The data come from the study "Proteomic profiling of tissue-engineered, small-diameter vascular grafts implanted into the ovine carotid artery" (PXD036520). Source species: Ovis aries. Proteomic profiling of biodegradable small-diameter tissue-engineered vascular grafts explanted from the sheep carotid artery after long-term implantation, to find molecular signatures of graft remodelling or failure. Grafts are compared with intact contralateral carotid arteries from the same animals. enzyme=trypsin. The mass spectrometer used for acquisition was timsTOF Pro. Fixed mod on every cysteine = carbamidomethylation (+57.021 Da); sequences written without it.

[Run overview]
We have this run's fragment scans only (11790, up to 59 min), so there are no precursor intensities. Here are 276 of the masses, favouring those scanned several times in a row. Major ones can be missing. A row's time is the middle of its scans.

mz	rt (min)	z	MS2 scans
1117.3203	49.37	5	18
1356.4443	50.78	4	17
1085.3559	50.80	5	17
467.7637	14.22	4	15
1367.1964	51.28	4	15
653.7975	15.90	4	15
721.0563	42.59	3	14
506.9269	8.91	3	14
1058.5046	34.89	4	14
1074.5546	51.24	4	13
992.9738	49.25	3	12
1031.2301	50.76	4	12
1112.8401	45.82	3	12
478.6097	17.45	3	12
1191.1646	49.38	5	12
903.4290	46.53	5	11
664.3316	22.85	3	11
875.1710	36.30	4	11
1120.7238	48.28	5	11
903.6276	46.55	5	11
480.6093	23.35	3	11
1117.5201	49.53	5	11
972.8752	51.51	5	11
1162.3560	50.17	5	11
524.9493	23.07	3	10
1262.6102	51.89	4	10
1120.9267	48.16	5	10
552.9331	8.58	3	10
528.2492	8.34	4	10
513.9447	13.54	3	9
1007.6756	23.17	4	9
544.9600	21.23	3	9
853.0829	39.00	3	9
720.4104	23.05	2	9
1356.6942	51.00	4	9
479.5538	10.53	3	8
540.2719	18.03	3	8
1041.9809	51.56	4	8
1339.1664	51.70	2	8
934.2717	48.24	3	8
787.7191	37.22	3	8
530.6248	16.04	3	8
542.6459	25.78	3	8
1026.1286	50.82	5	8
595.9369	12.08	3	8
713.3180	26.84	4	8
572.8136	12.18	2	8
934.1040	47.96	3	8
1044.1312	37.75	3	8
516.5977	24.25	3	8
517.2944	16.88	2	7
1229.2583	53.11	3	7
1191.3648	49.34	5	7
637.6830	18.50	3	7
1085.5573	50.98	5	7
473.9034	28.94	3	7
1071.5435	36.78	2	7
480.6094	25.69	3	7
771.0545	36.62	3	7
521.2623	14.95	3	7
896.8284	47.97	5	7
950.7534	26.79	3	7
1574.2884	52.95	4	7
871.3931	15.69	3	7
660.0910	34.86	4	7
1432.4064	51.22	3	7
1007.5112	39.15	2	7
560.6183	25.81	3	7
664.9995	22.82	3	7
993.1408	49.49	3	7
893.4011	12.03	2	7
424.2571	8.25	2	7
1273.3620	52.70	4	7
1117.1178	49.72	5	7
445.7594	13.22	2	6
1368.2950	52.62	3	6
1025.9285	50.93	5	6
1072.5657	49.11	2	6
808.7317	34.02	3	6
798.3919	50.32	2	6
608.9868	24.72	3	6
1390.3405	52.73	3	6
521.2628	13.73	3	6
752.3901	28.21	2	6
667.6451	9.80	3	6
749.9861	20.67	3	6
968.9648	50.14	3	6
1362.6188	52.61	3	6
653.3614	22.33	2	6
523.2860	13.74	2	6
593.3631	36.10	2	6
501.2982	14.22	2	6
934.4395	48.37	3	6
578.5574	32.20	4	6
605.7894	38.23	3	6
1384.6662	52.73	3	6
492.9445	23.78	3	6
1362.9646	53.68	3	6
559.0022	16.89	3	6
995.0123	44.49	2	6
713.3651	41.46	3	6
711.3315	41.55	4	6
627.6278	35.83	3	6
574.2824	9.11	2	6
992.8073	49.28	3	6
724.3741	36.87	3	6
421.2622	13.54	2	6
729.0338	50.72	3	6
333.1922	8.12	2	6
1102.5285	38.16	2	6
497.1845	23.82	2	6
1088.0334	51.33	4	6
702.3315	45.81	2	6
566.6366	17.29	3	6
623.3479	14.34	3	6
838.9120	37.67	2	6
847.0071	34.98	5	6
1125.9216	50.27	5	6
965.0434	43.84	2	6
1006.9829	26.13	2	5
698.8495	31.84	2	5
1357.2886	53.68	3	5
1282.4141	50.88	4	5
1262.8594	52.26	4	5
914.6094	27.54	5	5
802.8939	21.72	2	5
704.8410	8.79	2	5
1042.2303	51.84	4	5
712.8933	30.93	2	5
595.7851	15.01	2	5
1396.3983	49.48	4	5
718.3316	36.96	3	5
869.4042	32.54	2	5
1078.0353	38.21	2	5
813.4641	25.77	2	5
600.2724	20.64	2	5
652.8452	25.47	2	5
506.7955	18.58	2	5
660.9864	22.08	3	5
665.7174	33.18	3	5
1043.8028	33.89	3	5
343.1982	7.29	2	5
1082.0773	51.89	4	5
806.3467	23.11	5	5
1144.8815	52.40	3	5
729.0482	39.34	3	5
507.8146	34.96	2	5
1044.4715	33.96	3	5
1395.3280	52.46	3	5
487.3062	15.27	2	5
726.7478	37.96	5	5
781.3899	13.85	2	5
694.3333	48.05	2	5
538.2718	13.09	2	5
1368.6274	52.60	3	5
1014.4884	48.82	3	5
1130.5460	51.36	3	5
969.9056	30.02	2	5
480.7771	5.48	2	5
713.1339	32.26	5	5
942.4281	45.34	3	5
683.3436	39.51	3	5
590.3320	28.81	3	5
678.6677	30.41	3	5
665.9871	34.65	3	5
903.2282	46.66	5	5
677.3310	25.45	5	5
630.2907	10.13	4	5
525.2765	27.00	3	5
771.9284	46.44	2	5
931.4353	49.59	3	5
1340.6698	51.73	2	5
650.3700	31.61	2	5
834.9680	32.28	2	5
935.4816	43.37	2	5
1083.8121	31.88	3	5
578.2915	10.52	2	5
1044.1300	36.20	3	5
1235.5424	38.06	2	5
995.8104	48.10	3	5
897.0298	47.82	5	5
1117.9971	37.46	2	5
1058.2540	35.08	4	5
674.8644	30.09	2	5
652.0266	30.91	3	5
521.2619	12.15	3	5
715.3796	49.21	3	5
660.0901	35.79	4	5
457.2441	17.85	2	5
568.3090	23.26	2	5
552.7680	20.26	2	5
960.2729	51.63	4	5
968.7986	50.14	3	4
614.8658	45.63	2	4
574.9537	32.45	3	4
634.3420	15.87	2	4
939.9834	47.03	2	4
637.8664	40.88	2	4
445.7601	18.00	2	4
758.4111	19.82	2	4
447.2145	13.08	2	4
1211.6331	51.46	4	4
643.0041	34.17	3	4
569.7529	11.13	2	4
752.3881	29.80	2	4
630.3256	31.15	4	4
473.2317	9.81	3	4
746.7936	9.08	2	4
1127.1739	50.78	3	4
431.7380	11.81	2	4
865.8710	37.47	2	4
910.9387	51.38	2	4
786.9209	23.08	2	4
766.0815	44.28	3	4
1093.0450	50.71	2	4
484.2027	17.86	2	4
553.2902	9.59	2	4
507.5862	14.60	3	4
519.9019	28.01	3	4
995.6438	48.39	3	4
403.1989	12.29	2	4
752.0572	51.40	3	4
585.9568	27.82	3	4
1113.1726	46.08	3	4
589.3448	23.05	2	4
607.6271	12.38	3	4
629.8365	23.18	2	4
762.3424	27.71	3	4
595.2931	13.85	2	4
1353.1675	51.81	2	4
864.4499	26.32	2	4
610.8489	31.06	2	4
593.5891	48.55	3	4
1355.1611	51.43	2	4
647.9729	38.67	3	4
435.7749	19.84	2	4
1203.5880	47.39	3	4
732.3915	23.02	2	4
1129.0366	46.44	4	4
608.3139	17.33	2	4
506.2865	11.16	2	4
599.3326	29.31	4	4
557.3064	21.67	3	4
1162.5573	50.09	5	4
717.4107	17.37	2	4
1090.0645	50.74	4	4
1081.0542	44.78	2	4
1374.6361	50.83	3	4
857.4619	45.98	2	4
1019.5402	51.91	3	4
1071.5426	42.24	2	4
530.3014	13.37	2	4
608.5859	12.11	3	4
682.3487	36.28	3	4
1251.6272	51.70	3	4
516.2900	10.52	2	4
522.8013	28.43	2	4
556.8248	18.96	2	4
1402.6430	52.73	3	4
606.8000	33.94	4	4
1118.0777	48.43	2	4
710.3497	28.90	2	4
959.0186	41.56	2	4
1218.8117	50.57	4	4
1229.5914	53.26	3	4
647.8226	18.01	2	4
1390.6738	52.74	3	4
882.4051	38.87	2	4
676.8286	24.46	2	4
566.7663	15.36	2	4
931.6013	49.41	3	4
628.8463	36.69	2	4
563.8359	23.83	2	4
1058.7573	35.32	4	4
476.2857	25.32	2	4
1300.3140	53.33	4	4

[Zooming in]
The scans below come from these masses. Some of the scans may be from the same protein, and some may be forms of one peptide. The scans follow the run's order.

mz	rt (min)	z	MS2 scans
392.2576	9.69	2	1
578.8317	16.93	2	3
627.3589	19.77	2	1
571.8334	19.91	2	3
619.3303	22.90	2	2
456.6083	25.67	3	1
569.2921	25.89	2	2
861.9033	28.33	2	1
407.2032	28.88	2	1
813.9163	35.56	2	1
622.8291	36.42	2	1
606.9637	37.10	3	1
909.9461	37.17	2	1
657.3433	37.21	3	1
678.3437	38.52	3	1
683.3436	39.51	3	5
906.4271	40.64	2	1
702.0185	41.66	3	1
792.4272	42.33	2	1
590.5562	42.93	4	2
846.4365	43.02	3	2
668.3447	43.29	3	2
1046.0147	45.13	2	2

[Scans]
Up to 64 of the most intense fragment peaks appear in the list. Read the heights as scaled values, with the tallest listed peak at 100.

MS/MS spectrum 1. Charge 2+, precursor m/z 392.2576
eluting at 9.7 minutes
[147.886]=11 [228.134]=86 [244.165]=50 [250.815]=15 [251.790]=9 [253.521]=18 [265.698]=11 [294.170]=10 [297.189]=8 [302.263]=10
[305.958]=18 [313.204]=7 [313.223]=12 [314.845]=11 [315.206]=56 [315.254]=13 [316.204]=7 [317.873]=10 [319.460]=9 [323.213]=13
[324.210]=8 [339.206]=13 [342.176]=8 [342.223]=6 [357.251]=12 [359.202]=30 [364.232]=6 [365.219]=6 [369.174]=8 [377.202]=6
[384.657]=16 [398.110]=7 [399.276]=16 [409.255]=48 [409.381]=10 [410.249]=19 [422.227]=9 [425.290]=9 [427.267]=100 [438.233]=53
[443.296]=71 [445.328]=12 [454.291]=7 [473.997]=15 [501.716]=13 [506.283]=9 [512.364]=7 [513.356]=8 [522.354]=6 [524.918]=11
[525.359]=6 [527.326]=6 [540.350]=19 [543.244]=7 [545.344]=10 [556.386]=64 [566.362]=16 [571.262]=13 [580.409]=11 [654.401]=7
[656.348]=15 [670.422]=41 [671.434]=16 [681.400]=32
Ions assigned:
mz,ion
244.165,y2
315.206,y3
443.296,y4
556.386,y5
670.422,y6
228.134,b2
540.350,b5
425.290,y4-18
323.213,b3-18
313.223,a3
427.267,NIKA internal
Proposed sequence: LNIKAPK - 50%; INIKAPK - 50%
The sequence fits with Ile and with Leu.
Source protein: AHNAK nucleoprotein (AHNAK, A0AC11ECI0)

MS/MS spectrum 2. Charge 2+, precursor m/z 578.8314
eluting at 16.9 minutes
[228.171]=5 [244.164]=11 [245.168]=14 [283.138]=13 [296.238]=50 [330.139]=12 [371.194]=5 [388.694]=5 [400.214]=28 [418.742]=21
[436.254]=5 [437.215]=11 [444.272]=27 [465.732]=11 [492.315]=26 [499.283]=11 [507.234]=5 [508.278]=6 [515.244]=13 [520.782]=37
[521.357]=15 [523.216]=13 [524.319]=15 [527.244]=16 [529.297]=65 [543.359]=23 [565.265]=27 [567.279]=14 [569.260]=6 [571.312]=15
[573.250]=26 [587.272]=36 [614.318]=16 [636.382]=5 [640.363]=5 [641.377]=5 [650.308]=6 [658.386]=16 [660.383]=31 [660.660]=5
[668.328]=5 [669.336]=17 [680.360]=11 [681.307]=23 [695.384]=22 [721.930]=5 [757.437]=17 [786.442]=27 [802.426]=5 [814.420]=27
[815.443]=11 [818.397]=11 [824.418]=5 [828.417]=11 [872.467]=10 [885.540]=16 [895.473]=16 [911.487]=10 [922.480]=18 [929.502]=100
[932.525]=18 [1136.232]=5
Ions assigned:
mz,ion
244.164,y2
543.359,y5
658.386,y6
757.437,y7
872.467,y8
929.502,y9
529.297,y10^2
228.171,b2
400.214,b4
499.283,b5
614.318,b6
814.420,b8
640.363,y6-18
911.487,y9-18
520.782,y10-17^2
895.473,b9-18
Proposed sequence: VKGDVDLSVPK - 70%; VKGDVDVSLPK - 25%
The evidence is split between these peptides.
Source protein: AHNAK nucleoprotein (AHNAK, A0AC11ECI0), if the peptide is right

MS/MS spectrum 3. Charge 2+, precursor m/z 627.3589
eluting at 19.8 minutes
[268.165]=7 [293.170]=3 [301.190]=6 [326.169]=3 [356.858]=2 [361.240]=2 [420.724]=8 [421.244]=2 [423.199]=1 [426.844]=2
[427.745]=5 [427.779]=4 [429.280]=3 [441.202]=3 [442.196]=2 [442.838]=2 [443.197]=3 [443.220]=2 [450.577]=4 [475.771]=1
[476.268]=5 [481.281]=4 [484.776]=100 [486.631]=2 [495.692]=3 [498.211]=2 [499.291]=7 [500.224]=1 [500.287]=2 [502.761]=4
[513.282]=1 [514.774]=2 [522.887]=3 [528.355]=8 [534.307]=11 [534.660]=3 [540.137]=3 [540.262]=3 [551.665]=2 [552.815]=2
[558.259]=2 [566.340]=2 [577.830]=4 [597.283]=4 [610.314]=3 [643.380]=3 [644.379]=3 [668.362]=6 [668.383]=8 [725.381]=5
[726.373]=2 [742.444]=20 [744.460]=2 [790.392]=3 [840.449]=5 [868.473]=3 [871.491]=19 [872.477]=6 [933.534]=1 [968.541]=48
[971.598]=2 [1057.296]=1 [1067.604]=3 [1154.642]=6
Ions assigned:
mz,ion
301.190,y3
429.280,y4
528.355,y5
643.380,y6
742.444,y7
871.491,y8
968.541,y9
484.776,y9^2
1067.604,y10
534.307,y10^2
1154.642,y11
577.830,y11^2
726.373,b7
475.771,y9-18^2
476.268,y9-17^2
268.165,b3-18
441.202,PEVD internal
668.362,PEVDVK internal
Proposed sequence: VSVPEVDVKGPK - 99%
Source protein: AHNAK nucleoprotein (AHNAK, A0AC11ECI0)

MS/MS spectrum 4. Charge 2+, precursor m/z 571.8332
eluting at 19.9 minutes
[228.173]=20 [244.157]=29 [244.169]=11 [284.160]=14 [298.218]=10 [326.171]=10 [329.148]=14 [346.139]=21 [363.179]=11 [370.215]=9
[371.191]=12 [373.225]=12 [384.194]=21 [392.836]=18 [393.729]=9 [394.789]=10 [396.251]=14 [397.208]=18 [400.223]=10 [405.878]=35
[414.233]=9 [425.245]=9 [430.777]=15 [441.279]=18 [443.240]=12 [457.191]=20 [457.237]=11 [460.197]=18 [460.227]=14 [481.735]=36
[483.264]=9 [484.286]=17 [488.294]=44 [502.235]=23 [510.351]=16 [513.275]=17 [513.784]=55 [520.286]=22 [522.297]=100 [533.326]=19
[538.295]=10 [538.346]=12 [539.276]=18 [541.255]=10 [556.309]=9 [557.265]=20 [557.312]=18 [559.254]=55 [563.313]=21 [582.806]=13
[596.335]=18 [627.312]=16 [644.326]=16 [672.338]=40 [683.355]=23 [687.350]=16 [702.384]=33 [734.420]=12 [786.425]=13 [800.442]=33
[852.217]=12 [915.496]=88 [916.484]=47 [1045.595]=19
Ions assigned:
mz,ion
244.169,y2
488.294,y4
702.384,y6
915.496,y9
522.297,y10^2
228.173,b2
441.279,b5
556.309,b6
786.425,b8
513.784,y10-17^2
538.295,b6-18
539.276,b6-17
563.313,parent-17^2
329.148,GGVD internal
371.191,GVDV internal
Proposed sequence: VKGGVDVMLPK - 99%
Source protein: AHNAK nucleoprotein (AHNAK, A0AC11ECI0)

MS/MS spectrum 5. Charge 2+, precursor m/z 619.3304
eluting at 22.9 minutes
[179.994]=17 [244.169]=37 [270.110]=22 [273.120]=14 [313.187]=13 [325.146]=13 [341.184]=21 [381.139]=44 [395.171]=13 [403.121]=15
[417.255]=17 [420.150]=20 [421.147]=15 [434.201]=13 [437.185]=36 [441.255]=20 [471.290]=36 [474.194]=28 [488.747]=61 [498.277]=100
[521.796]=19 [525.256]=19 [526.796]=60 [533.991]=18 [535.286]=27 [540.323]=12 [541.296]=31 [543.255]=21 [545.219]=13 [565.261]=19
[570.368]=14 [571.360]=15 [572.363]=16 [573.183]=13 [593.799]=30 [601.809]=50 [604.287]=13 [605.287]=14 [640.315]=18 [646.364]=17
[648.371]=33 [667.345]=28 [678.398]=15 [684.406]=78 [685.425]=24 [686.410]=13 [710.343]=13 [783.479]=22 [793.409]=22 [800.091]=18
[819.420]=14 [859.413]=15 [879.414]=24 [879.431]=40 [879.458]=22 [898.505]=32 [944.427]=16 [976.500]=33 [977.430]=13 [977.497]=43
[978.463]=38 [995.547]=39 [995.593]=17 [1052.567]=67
Ions assigned:
mz,ion
244.169,y2
471.290,y4
570.368,y5
684.406,y6
783.479,y7
898.505,y8
995.547,y9
498.277,y9^2
1052.567,y10
526.796,y10^2
437.185,b5-18
976.500,b10-18
270.110,GPD internal
313.187,VNV internal
Proposed sequence: GQGPDVNVNLPK - 99%
Source protein: AHNAK nucleoprotein (AHNAK, A0AC11ECI0)

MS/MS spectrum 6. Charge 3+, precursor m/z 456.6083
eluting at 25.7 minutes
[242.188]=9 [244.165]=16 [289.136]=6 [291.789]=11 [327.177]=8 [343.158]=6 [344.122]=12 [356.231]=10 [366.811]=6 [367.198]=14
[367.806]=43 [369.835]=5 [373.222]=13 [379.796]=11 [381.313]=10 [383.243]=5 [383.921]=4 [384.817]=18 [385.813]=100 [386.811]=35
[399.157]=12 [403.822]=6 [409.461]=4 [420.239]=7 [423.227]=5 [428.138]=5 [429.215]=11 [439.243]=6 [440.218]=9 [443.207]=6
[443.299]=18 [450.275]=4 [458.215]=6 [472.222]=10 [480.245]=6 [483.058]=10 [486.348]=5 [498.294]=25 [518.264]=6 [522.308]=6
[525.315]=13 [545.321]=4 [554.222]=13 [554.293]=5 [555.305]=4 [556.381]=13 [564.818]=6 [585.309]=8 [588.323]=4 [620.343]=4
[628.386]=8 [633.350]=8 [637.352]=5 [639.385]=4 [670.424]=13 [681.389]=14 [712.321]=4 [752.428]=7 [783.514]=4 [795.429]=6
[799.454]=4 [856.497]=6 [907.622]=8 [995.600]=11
Ions assigned:
mz,ion
244.165,y2
443.299,y4
556.381,y5
670.424,y6
783.514,y7
995.600,y9
498.294,y9^2
242.188,b2
373.222,b3
585.309,b5
555.305,y10-17^2
Proposed sequence: LKMPDINIKAPK - 99%
Source protein: AHNAK nucleoprotein (AHNAK, A0AC11ECI0)

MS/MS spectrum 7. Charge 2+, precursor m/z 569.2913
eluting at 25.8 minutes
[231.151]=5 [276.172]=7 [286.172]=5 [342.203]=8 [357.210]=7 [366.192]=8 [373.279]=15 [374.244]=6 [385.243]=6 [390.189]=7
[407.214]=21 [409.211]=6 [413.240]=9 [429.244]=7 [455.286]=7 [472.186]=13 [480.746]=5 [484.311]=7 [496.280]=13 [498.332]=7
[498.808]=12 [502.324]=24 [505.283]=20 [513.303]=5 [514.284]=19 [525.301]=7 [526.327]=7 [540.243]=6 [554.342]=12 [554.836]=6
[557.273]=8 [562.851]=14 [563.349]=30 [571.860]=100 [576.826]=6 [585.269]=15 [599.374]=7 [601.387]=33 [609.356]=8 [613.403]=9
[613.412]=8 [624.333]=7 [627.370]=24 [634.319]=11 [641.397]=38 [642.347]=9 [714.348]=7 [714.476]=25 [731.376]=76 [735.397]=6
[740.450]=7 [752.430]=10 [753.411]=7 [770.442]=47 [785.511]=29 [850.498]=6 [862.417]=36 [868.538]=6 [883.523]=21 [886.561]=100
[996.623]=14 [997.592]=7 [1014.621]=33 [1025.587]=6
Ions assigned:
mz,ion
374.244,y3
505.283,y4
634.319,y5
731.376,y6
366.192,y6^2
862.417,y7
276.172,b2
407.214,b3
357.210,y3-17
714.348,y6-17
390.189,b3-17
Proposed sequence: FKMPEMNIK - 99%
Source protein: AHNAK nucleoprotein (AHNAK, A0AC11ECI0)

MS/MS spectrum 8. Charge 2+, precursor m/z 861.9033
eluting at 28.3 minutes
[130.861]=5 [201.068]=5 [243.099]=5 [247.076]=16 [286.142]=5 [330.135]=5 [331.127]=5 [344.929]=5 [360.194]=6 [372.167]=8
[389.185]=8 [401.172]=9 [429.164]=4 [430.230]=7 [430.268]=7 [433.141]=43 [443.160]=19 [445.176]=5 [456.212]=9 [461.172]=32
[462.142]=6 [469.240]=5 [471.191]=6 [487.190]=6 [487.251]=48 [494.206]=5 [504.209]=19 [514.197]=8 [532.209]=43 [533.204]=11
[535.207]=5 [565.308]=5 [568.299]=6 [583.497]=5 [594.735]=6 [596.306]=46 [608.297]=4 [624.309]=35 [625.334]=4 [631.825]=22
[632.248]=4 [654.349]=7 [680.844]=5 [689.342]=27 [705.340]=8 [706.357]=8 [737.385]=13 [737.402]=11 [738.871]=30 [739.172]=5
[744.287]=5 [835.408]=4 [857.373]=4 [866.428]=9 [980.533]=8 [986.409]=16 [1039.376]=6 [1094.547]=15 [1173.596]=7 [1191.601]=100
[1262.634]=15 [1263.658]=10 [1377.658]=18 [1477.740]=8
Ions assigned:
mz,ion
430.230,y4
487.251,y5
624.309,y6
737.402,y7
866.428,y8
1094.547,y10
1191.601,y11
596.306,y11^2
1262.634,y12
631.825,y12^2
1377.658,y13
689.342,y13^2
738.871,y14^2
247.076,b2
461.172,b4
532.209,b5
744.287,b7
857.373,b8
986.409,b9
469.240,y5-18
1173.596,y11-18
443.160,b4-18
514.197,b5-18
504.209,a5
286.142,VDA internal
568.299,PDIEI internal
Proposed sequence: MDVDAPDIEIHGPEGK - 99%
Source protein: AHNAK nucleoprotein (AHNAK, A0AC11ECI0)

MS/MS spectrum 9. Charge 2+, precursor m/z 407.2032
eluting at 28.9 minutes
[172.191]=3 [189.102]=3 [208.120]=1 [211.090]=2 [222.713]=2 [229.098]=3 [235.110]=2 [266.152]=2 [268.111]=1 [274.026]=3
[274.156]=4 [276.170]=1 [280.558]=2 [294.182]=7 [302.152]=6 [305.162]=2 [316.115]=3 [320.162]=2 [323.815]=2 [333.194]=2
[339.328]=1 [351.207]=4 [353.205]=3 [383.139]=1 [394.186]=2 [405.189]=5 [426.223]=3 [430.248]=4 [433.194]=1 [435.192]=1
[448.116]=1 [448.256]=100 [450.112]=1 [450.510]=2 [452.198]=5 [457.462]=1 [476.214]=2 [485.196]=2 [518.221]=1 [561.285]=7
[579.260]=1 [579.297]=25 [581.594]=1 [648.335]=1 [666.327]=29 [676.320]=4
Ions assigned:
mz,ion
294.182,y2
351.207,y3
448.256,y4
579.297,y5
666.327,y6
235.110,b2
276.170,y2-18
333.194,y3-18
430.248,y4-18
302.152,PGF internal
433.194,MPGF internal
Proposed sequence: FSMPGFK - 99%
Source protein: AHNAK nucleoprotein (AHNAK, A0AC11ECI0)

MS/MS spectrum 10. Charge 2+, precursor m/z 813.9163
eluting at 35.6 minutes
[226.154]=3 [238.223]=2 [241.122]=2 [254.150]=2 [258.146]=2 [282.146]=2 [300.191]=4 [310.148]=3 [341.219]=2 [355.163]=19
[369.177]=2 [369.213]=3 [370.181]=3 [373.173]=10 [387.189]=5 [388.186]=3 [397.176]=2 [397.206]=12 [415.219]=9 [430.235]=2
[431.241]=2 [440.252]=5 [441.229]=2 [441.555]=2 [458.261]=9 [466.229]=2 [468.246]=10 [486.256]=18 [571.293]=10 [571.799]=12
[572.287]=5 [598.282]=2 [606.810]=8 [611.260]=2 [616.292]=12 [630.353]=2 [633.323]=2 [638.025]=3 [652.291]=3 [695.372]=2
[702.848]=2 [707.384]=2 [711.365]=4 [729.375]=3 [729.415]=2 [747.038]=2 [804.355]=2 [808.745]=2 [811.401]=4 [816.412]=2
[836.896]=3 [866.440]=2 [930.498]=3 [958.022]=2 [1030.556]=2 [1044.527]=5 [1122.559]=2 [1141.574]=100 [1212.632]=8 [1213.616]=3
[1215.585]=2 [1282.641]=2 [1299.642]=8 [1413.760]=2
Ions assigned:
mz,ion
430.235,y4
616.292,y6
729.375,y7
816.412,y8
1044.527,y10
1141.574,y11
571.293,y11^2
606.810,y12^2
1299.642,y13
415.219,b4
486.256,b5
598.282,y6-18
711.365,y7-18
397.206,b4-18
468.246,b5-18
1122.559,b11-18
300.191,a3
458.261,a5
369.213,ISAP internal
387.189,DISA internal
571.799,y11^2 isotope
Proposed sequence: VDISAPDLSIEGPEGK - 99%
Source protein: AHNAK nucleoprotein (AHNAK, A0AC11ECI0)

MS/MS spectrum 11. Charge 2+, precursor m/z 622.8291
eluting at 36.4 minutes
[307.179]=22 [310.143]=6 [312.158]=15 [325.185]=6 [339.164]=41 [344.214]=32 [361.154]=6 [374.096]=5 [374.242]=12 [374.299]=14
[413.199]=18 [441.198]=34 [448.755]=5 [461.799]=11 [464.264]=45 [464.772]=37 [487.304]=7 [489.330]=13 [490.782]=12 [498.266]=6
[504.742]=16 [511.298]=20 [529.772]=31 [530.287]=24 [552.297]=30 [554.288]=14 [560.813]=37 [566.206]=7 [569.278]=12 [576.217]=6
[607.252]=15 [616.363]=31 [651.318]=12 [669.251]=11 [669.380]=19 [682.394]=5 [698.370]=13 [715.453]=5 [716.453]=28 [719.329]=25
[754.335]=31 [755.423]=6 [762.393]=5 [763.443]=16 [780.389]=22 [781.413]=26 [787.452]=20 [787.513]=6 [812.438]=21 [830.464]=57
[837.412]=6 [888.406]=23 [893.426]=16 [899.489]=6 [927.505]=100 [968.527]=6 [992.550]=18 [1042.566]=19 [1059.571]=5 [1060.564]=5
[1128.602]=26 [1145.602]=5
Ions assigned:
mz,ion
374.242,y3
616.363,y5
830.464,y7
927.505,y8
464.264,y8^2
529.772,y9^2
1145.602,y10
812.438,y7-18
312.158,PDV internal
441.198,PDVE internal
Proposed sequence: VSMPDVELNLK - 80%
Source protein: AHNAK nucleoprotein (AHNAK, A0AC11ECI0), if the peptide is right

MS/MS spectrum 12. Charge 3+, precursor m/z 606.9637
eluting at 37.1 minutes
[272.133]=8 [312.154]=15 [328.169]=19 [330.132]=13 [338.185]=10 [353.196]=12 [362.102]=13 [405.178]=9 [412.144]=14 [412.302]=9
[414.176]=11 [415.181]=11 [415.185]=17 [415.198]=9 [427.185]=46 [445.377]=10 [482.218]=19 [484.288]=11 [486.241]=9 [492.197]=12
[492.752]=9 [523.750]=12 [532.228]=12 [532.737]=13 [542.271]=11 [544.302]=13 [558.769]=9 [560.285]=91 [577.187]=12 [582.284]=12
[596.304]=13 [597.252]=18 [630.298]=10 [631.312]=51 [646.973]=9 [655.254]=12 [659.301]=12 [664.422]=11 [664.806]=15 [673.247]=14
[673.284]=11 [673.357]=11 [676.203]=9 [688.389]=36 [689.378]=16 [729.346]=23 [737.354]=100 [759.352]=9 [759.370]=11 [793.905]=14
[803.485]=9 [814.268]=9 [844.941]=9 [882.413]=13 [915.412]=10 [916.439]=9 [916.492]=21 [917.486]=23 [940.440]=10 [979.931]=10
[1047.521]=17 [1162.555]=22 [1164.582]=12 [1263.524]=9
Ions assigned:
mz,ion
560.285,y5
688.389,y6
916.492,y8
1047.521,y9
1162.555,y10
631.312,y11^2
737.354,y13^2
793.905,y14^2
630.298,b11^2
486.241,y4-17
272.133,y5-17^2
328.169,b3-18
312.154,PDV internal
362.102,DMD internal
414.176,GPQM internal
673.247,PDVDMD internal
Proposed sequence: MTLPDVDMDLKGPQMK - 99%
Source protein: AHNAK nucleoprotein (AHNAK, A0AC11ECI0)

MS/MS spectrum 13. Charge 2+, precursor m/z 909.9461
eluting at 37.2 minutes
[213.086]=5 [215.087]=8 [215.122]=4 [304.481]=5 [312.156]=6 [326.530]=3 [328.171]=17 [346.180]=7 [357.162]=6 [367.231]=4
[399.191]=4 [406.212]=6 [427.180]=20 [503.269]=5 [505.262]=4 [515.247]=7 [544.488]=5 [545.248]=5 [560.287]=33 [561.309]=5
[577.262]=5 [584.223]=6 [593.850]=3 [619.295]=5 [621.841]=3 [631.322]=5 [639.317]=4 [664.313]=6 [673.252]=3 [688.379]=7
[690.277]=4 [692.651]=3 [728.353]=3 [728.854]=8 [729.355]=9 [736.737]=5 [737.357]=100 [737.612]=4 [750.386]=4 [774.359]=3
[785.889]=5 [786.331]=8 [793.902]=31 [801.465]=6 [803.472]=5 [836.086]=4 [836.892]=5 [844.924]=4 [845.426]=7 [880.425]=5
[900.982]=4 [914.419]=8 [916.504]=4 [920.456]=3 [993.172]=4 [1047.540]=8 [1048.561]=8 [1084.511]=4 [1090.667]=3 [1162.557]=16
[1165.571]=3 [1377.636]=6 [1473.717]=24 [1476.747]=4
The same neutral mass as scan 12, in a different charge state and at about the same time. The peaks in common include scan 12's y5, y6, y8, y9, y10, y11^2, y13^2 and y14^2.
Ions assigned:
mz,ion
406.212,y3
503.269,y4
560.287,y5
688.379,y6
801.465,y7
916.504,y8
1047.540,y9
1162.557,y10
631.322,y11^2
1473.717,y13
737.357,y13^2
793.902,y14^2
346.180,b3
836.892,b15^2
728.353,y13-18^2
728.854,y13-17^2
215.087,b2-18
328.171,b3-18
639.317,b6-18
213.086,PD internal
312.156,PDV internal
357.162,PQM internal
673.252,PDVDMD internal
729.355,y13-17^2 isotope
Proposed sequence: MTLPDVDMDLKGPQMK - 99%
Source protein: AHNAK nucleoprotein (AHNAK, A0AC11ECI0)

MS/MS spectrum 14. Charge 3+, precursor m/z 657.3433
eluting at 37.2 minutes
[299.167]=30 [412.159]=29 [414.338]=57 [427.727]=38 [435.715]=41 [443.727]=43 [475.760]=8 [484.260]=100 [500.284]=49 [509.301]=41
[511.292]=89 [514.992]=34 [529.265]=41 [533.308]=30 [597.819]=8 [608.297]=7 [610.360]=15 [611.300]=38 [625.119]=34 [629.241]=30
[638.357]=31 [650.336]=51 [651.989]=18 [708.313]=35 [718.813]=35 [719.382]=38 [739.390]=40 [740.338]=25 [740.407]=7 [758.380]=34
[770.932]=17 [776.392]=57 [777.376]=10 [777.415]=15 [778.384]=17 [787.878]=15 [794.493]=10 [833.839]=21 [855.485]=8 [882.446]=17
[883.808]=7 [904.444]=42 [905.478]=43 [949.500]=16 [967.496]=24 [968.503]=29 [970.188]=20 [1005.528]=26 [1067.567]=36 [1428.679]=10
Ions assigned:
mz,ion
533.308,y4
719.382,y6
776.392,y7
904.444,y8
739.390,b7
967.496,b9
484.260,b9^2
597.819,b11^2
758.380,y7-18
443.727,y8-18^2
509.301,b5-18
949.500,b9-18
968.503,b9 isotope
Proposed sequence: LDVKAPDVEVQGADWSLK - 90%
Source protein: AHNAK nucleoprotein (AHNAK, A0AC11ECI0)

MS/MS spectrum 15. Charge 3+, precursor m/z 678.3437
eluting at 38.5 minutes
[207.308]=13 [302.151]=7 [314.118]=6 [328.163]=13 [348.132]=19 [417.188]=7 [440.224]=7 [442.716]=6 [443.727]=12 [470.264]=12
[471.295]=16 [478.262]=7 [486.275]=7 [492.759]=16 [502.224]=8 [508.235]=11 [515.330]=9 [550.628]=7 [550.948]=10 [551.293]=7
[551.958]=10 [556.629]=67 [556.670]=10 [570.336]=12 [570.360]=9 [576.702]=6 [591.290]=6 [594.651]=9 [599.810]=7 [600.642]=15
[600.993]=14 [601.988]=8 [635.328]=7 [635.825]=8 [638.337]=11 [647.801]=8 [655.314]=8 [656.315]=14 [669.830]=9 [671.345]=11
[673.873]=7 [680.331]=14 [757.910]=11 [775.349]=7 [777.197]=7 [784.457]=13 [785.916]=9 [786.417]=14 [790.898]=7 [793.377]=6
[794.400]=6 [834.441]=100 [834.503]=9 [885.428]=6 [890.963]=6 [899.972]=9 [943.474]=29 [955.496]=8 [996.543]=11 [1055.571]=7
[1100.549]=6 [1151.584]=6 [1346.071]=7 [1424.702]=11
Ions assigned:
mz,ion
471.295,y4
570.360,y5
784.457,y7
996.543,y9
785.916,y15^2
834.441,y16^2
556.629,y16^3
899.972,y17^2
943.474,y18^2
890.963,y17-18^2
348.132,b3-18
302.151,PGF internal
786.417,y15^2 isotope
Proposed sequence: FSMPGFKGQGPDVDVNLPK - 90%
Source protein: AHNAK nucleoprotein (AHNAK, A0AC11ECI0)

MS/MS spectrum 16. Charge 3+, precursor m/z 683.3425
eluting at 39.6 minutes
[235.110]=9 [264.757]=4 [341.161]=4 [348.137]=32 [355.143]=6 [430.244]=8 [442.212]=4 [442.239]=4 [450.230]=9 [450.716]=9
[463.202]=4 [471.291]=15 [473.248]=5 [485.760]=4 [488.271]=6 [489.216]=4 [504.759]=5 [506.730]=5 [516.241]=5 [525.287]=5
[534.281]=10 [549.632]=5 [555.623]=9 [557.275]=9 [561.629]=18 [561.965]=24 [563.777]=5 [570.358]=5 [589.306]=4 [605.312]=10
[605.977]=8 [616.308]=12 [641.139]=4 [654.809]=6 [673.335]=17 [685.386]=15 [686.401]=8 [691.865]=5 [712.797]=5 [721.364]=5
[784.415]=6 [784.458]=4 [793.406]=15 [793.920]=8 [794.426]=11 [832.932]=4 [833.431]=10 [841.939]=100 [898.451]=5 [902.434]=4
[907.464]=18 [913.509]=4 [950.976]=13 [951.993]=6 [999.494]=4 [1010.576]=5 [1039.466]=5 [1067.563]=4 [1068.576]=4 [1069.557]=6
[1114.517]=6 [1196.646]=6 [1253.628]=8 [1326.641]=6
Ions assigned:
mz,ion
471.291,y4
570.358,y5
685.386,y6
784.458,y7
913.509,y8
1067.563,y10
534.281,y10^2
1253.628,y12
793.406,y15^2
841.939,y16^2
561.629,y16^3
907.464,y17^2
605.312,y17^3
950.976,y18^2
235.110,b2
463.202,b4
525.287,y10-18^2
784.415,y15-18^2
832.932,y16-18^2
833.431,y16-17^2
898.451,y17-18^2
348.137,b3-18
430.244,PGFK internal
616.308,PGFKGE internal
561.965,y16^3 isotope
Proposed sequence: FSMPGFKGEGPEVDVNLPK - 99%
Source protein: AHNAK nucleoprotein (AHNAK, A0AC11ECI0)

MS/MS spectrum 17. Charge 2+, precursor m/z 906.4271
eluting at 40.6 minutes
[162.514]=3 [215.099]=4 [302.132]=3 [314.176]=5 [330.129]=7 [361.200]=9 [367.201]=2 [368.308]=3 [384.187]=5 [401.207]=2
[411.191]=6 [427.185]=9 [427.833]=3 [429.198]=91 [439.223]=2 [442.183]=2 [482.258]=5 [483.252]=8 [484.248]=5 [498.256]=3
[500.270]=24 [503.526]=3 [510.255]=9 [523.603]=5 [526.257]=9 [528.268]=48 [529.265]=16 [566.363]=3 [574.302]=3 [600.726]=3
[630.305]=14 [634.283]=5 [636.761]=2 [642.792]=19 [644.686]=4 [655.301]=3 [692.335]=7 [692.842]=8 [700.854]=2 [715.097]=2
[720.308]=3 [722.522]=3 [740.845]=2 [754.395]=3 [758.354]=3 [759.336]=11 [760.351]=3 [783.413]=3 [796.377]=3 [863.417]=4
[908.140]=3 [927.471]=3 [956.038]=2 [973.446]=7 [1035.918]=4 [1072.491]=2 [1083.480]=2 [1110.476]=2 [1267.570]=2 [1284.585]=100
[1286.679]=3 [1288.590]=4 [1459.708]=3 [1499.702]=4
Ions assigned:
mz,ion
361.200,y2
630.305,y5
759.336,y6
973.446,y8
1072.491,y9
1284.585,y11
642.792,y11^2
692.335,y12^2
215.099,b2
314.176,b3
429.198,b4
528.268,b5
1267.570,y11-17
634.283,y11-17^2
740.845,y13-18^2
411.191,b4-18
510.255,b5-18
401.207,a4
500.270,a5
330.129,DVD internal
427.185,DVPD internal
692.842,y12^2 isotope
Proposed sequence: VDVDVPDVDVEGPDWR - 99%
Source protein: AHNAK nucleoprotein (AHNAK, A0AC11ECI0)

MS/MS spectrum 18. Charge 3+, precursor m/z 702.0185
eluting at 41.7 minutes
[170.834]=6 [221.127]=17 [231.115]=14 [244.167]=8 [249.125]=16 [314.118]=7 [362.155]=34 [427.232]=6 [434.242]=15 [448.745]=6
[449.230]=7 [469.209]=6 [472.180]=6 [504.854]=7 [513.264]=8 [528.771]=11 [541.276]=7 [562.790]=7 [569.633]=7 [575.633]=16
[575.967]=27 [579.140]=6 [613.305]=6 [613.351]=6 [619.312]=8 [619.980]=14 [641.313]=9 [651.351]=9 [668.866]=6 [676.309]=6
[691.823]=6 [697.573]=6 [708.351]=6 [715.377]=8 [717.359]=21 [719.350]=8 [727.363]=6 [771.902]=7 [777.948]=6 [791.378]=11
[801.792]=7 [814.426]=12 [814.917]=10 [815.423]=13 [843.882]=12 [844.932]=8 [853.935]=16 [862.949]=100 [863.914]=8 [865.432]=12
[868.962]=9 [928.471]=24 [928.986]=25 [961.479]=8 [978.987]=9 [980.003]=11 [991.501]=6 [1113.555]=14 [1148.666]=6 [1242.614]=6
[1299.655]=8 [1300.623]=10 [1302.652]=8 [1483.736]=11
Ions assigned:
mz,ion
244.167,y2
717.359,y6
528.771,y9^2
1113.555,y10
1242.614,y11
814.426,y15^2
862.949,y16^2
575.633,y16^3
928.471,y17^2
619.312,y17^3
978.987,y18^2
249.125,b2
991.501,b9
641.313,y12-18^2
853.935,y16-18^2
231.115,b2-18
362.155,b3-18
221.127,a2
575.967,y16^3 isotope
Proposed sequence: FTMPSLKGEGPELDMNLPK - 99%
Source protein: AHNAK nucleoprotein (AHNAK, A0AC11ECI0)

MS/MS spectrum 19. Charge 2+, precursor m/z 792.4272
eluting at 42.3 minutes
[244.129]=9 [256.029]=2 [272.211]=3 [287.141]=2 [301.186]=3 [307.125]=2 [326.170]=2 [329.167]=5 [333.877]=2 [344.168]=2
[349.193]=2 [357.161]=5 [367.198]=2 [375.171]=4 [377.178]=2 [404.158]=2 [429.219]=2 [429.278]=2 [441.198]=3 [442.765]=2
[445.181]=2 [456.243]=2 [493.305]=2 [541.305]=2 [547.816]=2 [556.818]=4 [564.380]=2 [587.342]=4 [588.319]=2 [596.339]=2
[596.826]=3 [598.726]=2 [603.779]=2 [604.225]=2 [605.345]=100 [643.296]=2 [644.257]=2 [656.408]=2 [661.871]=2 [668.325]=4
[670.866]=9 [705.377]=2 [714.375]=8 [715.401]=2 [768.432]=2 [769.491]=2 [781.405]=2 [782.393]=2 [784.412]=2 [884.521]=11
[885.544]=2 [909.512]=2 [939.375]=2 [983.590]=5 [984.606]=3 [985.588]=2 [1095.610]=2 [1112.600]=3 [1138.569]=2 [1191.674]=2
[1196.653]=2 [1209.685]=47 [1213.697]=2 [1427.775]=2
Ions assigned:
mz,ion
301.186,y3
429.278,y4
656.408,y6
769.491,y7
884.521,y8
442.765,y8^2
983.590,y9
556.818,y10^2
1209.685,y11
605.345,y11^2
670.866,y12^2
1427.775,y13
714.375,y13^2
244.129,b2
375.171,b3
1095.610,y10-17
547.816,y10-18^2
1191.674,y11-18
596.339,y11-18^2
596.826,y11-17^2
661.871,y12-18^2
705.377,y13-18^2
357.161,b3-18
326.170,PEV internal
441.198,PEVD internal
456.243,DLNL internal
668.325,PEVDLN internal
Proposed sequence: [Carbamyl]-ISMPEVDLNLKGPK - 90%
Source protein: AHNAK nucleoprotein (AHNAK, A0AC11ECI0)

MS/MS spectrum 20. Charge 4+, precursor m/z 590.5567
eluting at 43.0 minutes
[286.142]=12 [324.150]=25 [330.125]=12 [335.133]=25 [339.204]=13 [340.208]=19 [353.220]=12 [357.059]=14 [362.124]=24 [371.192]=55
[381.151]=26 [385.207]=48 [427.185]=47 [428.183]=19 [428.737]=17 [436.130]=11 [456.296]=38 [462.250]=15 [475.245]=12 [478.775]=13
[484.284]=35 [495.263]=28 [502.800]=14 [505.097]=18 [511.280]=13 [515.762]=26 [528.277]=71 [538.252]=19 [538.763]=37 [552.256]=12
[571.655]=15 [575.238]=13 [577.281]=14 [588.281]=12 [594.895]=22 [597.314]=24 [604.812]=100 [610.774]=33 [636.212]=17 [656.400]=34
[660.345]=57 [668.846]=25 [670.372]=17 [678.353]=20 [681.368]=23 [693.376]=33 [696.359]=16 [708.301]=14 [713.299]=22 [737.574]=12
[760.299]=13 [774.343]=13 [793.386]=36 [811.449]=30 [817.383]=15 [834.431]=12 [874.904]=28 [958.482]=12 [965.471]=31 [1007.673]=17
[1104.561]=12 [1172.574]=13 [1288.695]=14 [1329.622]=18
Ions assigned:
mz,ion
604.812,y10^2
668.846,y11^2
385.207,b4
484.284,b5
696.359,b7
678.353,b7-18
Proposed sequence: VGIDVPDVDIQGPDWHLKMPK - 90%
Source protein: AHNAK nucleoprotein (AHNAK, A0AC11ECI0)

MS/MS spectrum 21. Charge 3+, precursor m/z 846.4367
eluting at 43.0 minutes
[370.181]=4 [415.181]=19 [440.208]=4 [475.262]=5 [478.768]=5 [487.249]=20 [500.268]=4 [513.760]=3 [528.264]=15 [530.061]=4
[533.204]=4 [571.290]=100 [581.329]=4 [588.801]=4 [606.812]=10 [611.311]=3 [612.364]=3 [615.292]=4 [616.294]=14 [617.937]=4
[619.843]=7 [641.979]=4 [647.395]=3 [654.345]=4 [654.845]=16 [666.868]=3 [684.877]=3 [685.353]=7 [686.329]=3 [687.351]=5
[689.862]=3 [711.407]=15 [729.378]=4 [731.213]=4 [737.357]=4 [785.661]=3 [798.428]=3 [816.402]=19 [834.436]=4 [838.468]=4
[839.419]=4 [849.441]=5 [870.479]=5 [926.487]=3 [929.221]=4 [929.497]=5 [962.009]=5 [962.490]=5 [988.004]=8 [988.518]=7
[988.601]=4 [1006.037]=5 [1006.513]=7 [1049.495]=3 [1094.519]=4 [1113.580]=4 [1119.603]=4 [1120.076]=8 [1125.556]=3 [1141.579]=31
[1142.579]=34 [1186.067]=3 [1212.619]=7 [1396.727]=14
Relative to scan 10, this peptide measures about 910.47 Da heavier. The peaks in common include that scan's y6, y7, y8, y11, y11^2 and y12^2. Shifted by that mass: that scan's b5 to 1396.727 (b14 here).
Ions assigned:
mz,ion
487.249,y5
616.294,y6
729.378,y7
816.402,y8
929.497,y9
1141.579,y11
571.290,y11^2
1212.619,y12
606.812,y12^2
926.487,y18^2
962.009,y19^2
415.181,b4
528.264,b5
615.292,b6
686.329,b7
1125.556,b11
619.843,b12^2
1396.727,b14
513.760,y10-18^2
611.311,b12-17^2
654.345,b13-18^2
654.845,b13-17^2
689.862,b14-18^2
500.268,a5
1142.579,y11 isotope
Proposed sequence: ADLDISAPKVDISAPDLSIEGPEGK - 99%
Source protein: AHNAK nucleoprotein (AHNAK, A0AC11ECI0)

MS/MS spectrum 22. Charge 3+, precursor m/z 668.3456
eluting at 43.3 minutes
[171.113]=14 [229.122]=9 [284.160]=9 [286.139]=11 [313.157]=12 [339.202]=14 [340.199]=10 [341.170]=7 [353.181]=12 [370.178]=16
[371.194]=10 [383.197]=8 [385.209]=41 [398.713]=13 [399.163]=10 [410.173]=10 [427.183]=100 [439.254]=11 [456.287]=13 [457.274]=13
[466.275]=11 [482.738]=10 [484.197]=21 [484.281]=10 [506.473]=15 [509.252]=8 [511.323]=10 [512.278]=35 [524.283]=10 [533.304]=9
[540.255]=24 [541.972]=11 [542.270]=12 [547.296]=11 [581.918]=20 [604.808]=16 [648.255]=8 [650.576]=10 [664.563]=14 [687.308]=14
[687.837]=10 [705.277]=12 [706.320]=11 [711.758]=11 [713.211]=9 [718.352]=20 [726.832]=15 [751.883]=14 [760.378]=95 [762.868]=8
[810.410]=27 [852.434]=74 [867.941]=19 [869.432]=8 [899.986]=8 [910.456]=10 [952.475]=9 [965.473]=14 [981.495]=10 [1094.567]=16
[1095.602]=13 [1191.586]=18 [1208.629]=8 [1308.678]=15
Ions assigned:
mz,ion
852.434,y7
547.296,y9^2
604.808,y10^2
760.378,y13^2
952.475,y17^2
385.209,b4
484.281,b5
910.456,b9
1208.629,b12
341.170,y5-17^2
1191.586,b12-17
286.139,GID internal
427.183,DVPD internal
Proposed sequence: VGIDVPDVDIQGPDWHLK - 90%
Source protein: AHNAK nucleoprotein (AHNAK, A0AC11ECI0)

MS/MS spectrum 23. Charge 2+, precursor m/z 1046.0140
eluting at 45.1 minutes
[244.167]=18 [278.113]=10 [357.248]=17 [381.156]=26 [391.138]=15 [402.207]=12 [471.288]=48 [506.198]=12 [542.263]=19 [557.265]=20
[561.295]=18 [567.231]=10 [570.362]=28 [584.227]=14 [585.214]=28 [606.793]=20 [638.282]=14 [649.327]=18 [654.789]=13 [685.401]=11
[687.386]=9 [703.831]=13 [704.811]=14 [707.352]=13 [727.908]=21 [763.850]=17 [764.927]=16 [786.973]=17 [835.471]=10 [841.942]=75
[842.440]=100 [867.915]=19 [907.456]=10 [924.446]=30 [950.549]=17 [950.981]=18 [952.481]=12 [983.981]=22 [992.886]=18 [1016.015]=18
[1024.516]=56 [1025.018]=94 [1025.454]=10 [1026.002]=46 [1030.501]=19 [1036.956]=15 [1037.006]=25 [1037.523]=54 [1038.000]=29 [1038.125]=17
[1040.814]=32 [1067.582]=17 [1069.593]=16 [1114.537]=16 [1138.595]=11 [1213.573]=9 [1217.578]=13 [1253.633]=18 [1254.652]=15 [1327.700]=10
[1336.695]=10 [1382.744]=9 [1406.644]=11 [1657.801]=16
Compared with scan 16, this peptide measures about 43.01 Da heavier. Recurring here: that scan's y4, y5, y6, y10, y12, y16^2, y17^2 and y18^2. Moved by the same mass: that scan's b2 to 278.113, b4 to 506.198.
Ions assigned:
mz,ion
244.167,y2
357.248,y3
471.288,y4
570.362,y5
685.401,y6
1067.582,y10
1253.633,y12
841.942,y16^2
907.456,y17^2
950.981,y18^2
278.113,b2
506.198,b4
1406.644,b13
703.831,b13^2
924.446,b17^2
391.138,b3-18
381.156,a3
1037.006,parent-18^2
842.440,y16^2 isotope
Proposed sequence: [Carbamyl]-FSMPGFKGEGPEVDVNLPK - 75%
Source protein: AHNAK nucleoprotein (AHNAK, A0AC11ECI0), if the peptide is right

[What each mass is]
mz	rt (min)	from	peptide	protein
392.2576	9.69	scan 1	LNIKAPK (I or L uncertain)	AHNAK
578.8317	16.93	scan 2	VKGDVDLSVPK (uncertain)	AHNAK, if the peptide is right
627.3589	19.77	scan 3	VSVPEVDVKGPK	AHNAK
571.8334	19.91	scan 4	VKGGVDVMLPK	AHNAK
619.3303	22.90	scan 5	GQGPDVNVNLPK	AHNAK
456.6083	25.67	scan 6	LKMPDINIKAPK	AHNAK
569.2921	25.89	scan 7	FKMPEMNIK	AHNAK
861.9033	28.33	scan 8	MDVDAPDIEIHGPEGK	AHNAK
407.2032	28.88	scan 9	FSMPGFK	AHNAK
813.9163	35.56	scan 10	VDISAPDLSIEGPEGK	AHNAK
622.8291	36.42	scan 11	VSMPDVELNLK (uncertain)	AHNAK, if the peptide is right
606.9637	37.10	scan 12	MTLPDVDMDLKGPQMK	AHNAK
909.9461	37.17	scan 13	MTLPDVDMDLKGPQMK	AHNAK
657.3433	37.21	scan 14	LDVKAPDVEVQGADWSLK	AHNAK
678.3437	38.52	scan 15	FSMPGFKGQGPDVDVNLPK	AHNAK
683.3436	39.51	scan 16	FSMPGFKGEGPEVDVNLPK	AHNAK
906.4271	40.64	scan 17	VDVDVPDVDVEGPDWR	AHNAK
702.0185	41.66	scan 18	FTMPSLKGEGPELDMNLPK	AHNAK
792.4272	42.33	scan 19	[Carbamyl]-ISMPEVDLNLKGPK	AHNAK
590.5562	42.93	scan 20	VGIDVPDVDIQGPDWHLKMPK	AHNAK
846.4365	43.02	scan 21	ADLDISAPKVDISAPDLSIEGPEGK	AHNAK
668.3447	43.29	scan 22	VGIDVPDVDIQGPDWHLK	AHNAK
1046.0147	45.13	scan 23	[Carbamyl]-FSMPGFKGEGPEVDVNLPK (uncertain)	AHNAK, if the peptide is right

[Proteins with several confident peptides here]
- Scans 1, 3, 4, 5, 6, 7, 8, 9, 10, 12, 13, 14, 15, 16, 17, 18, 19, 20, 21 and 22: 19 peptides of AHNAK nucleoprotein (AHNAK, A0AC11ECI0). These scans cover residues 585-595, 600-611, 733-753, 808-816, 887-905, 1008-1051, 1069-1084, 1110-1127, 1136-1154, 1238-1253, 2032-2038, 2509-2520, 3372-3387, 3643-3654 and 4187-4200 of its 5828 residues. Scans 2, 11 and 23 may belong here too.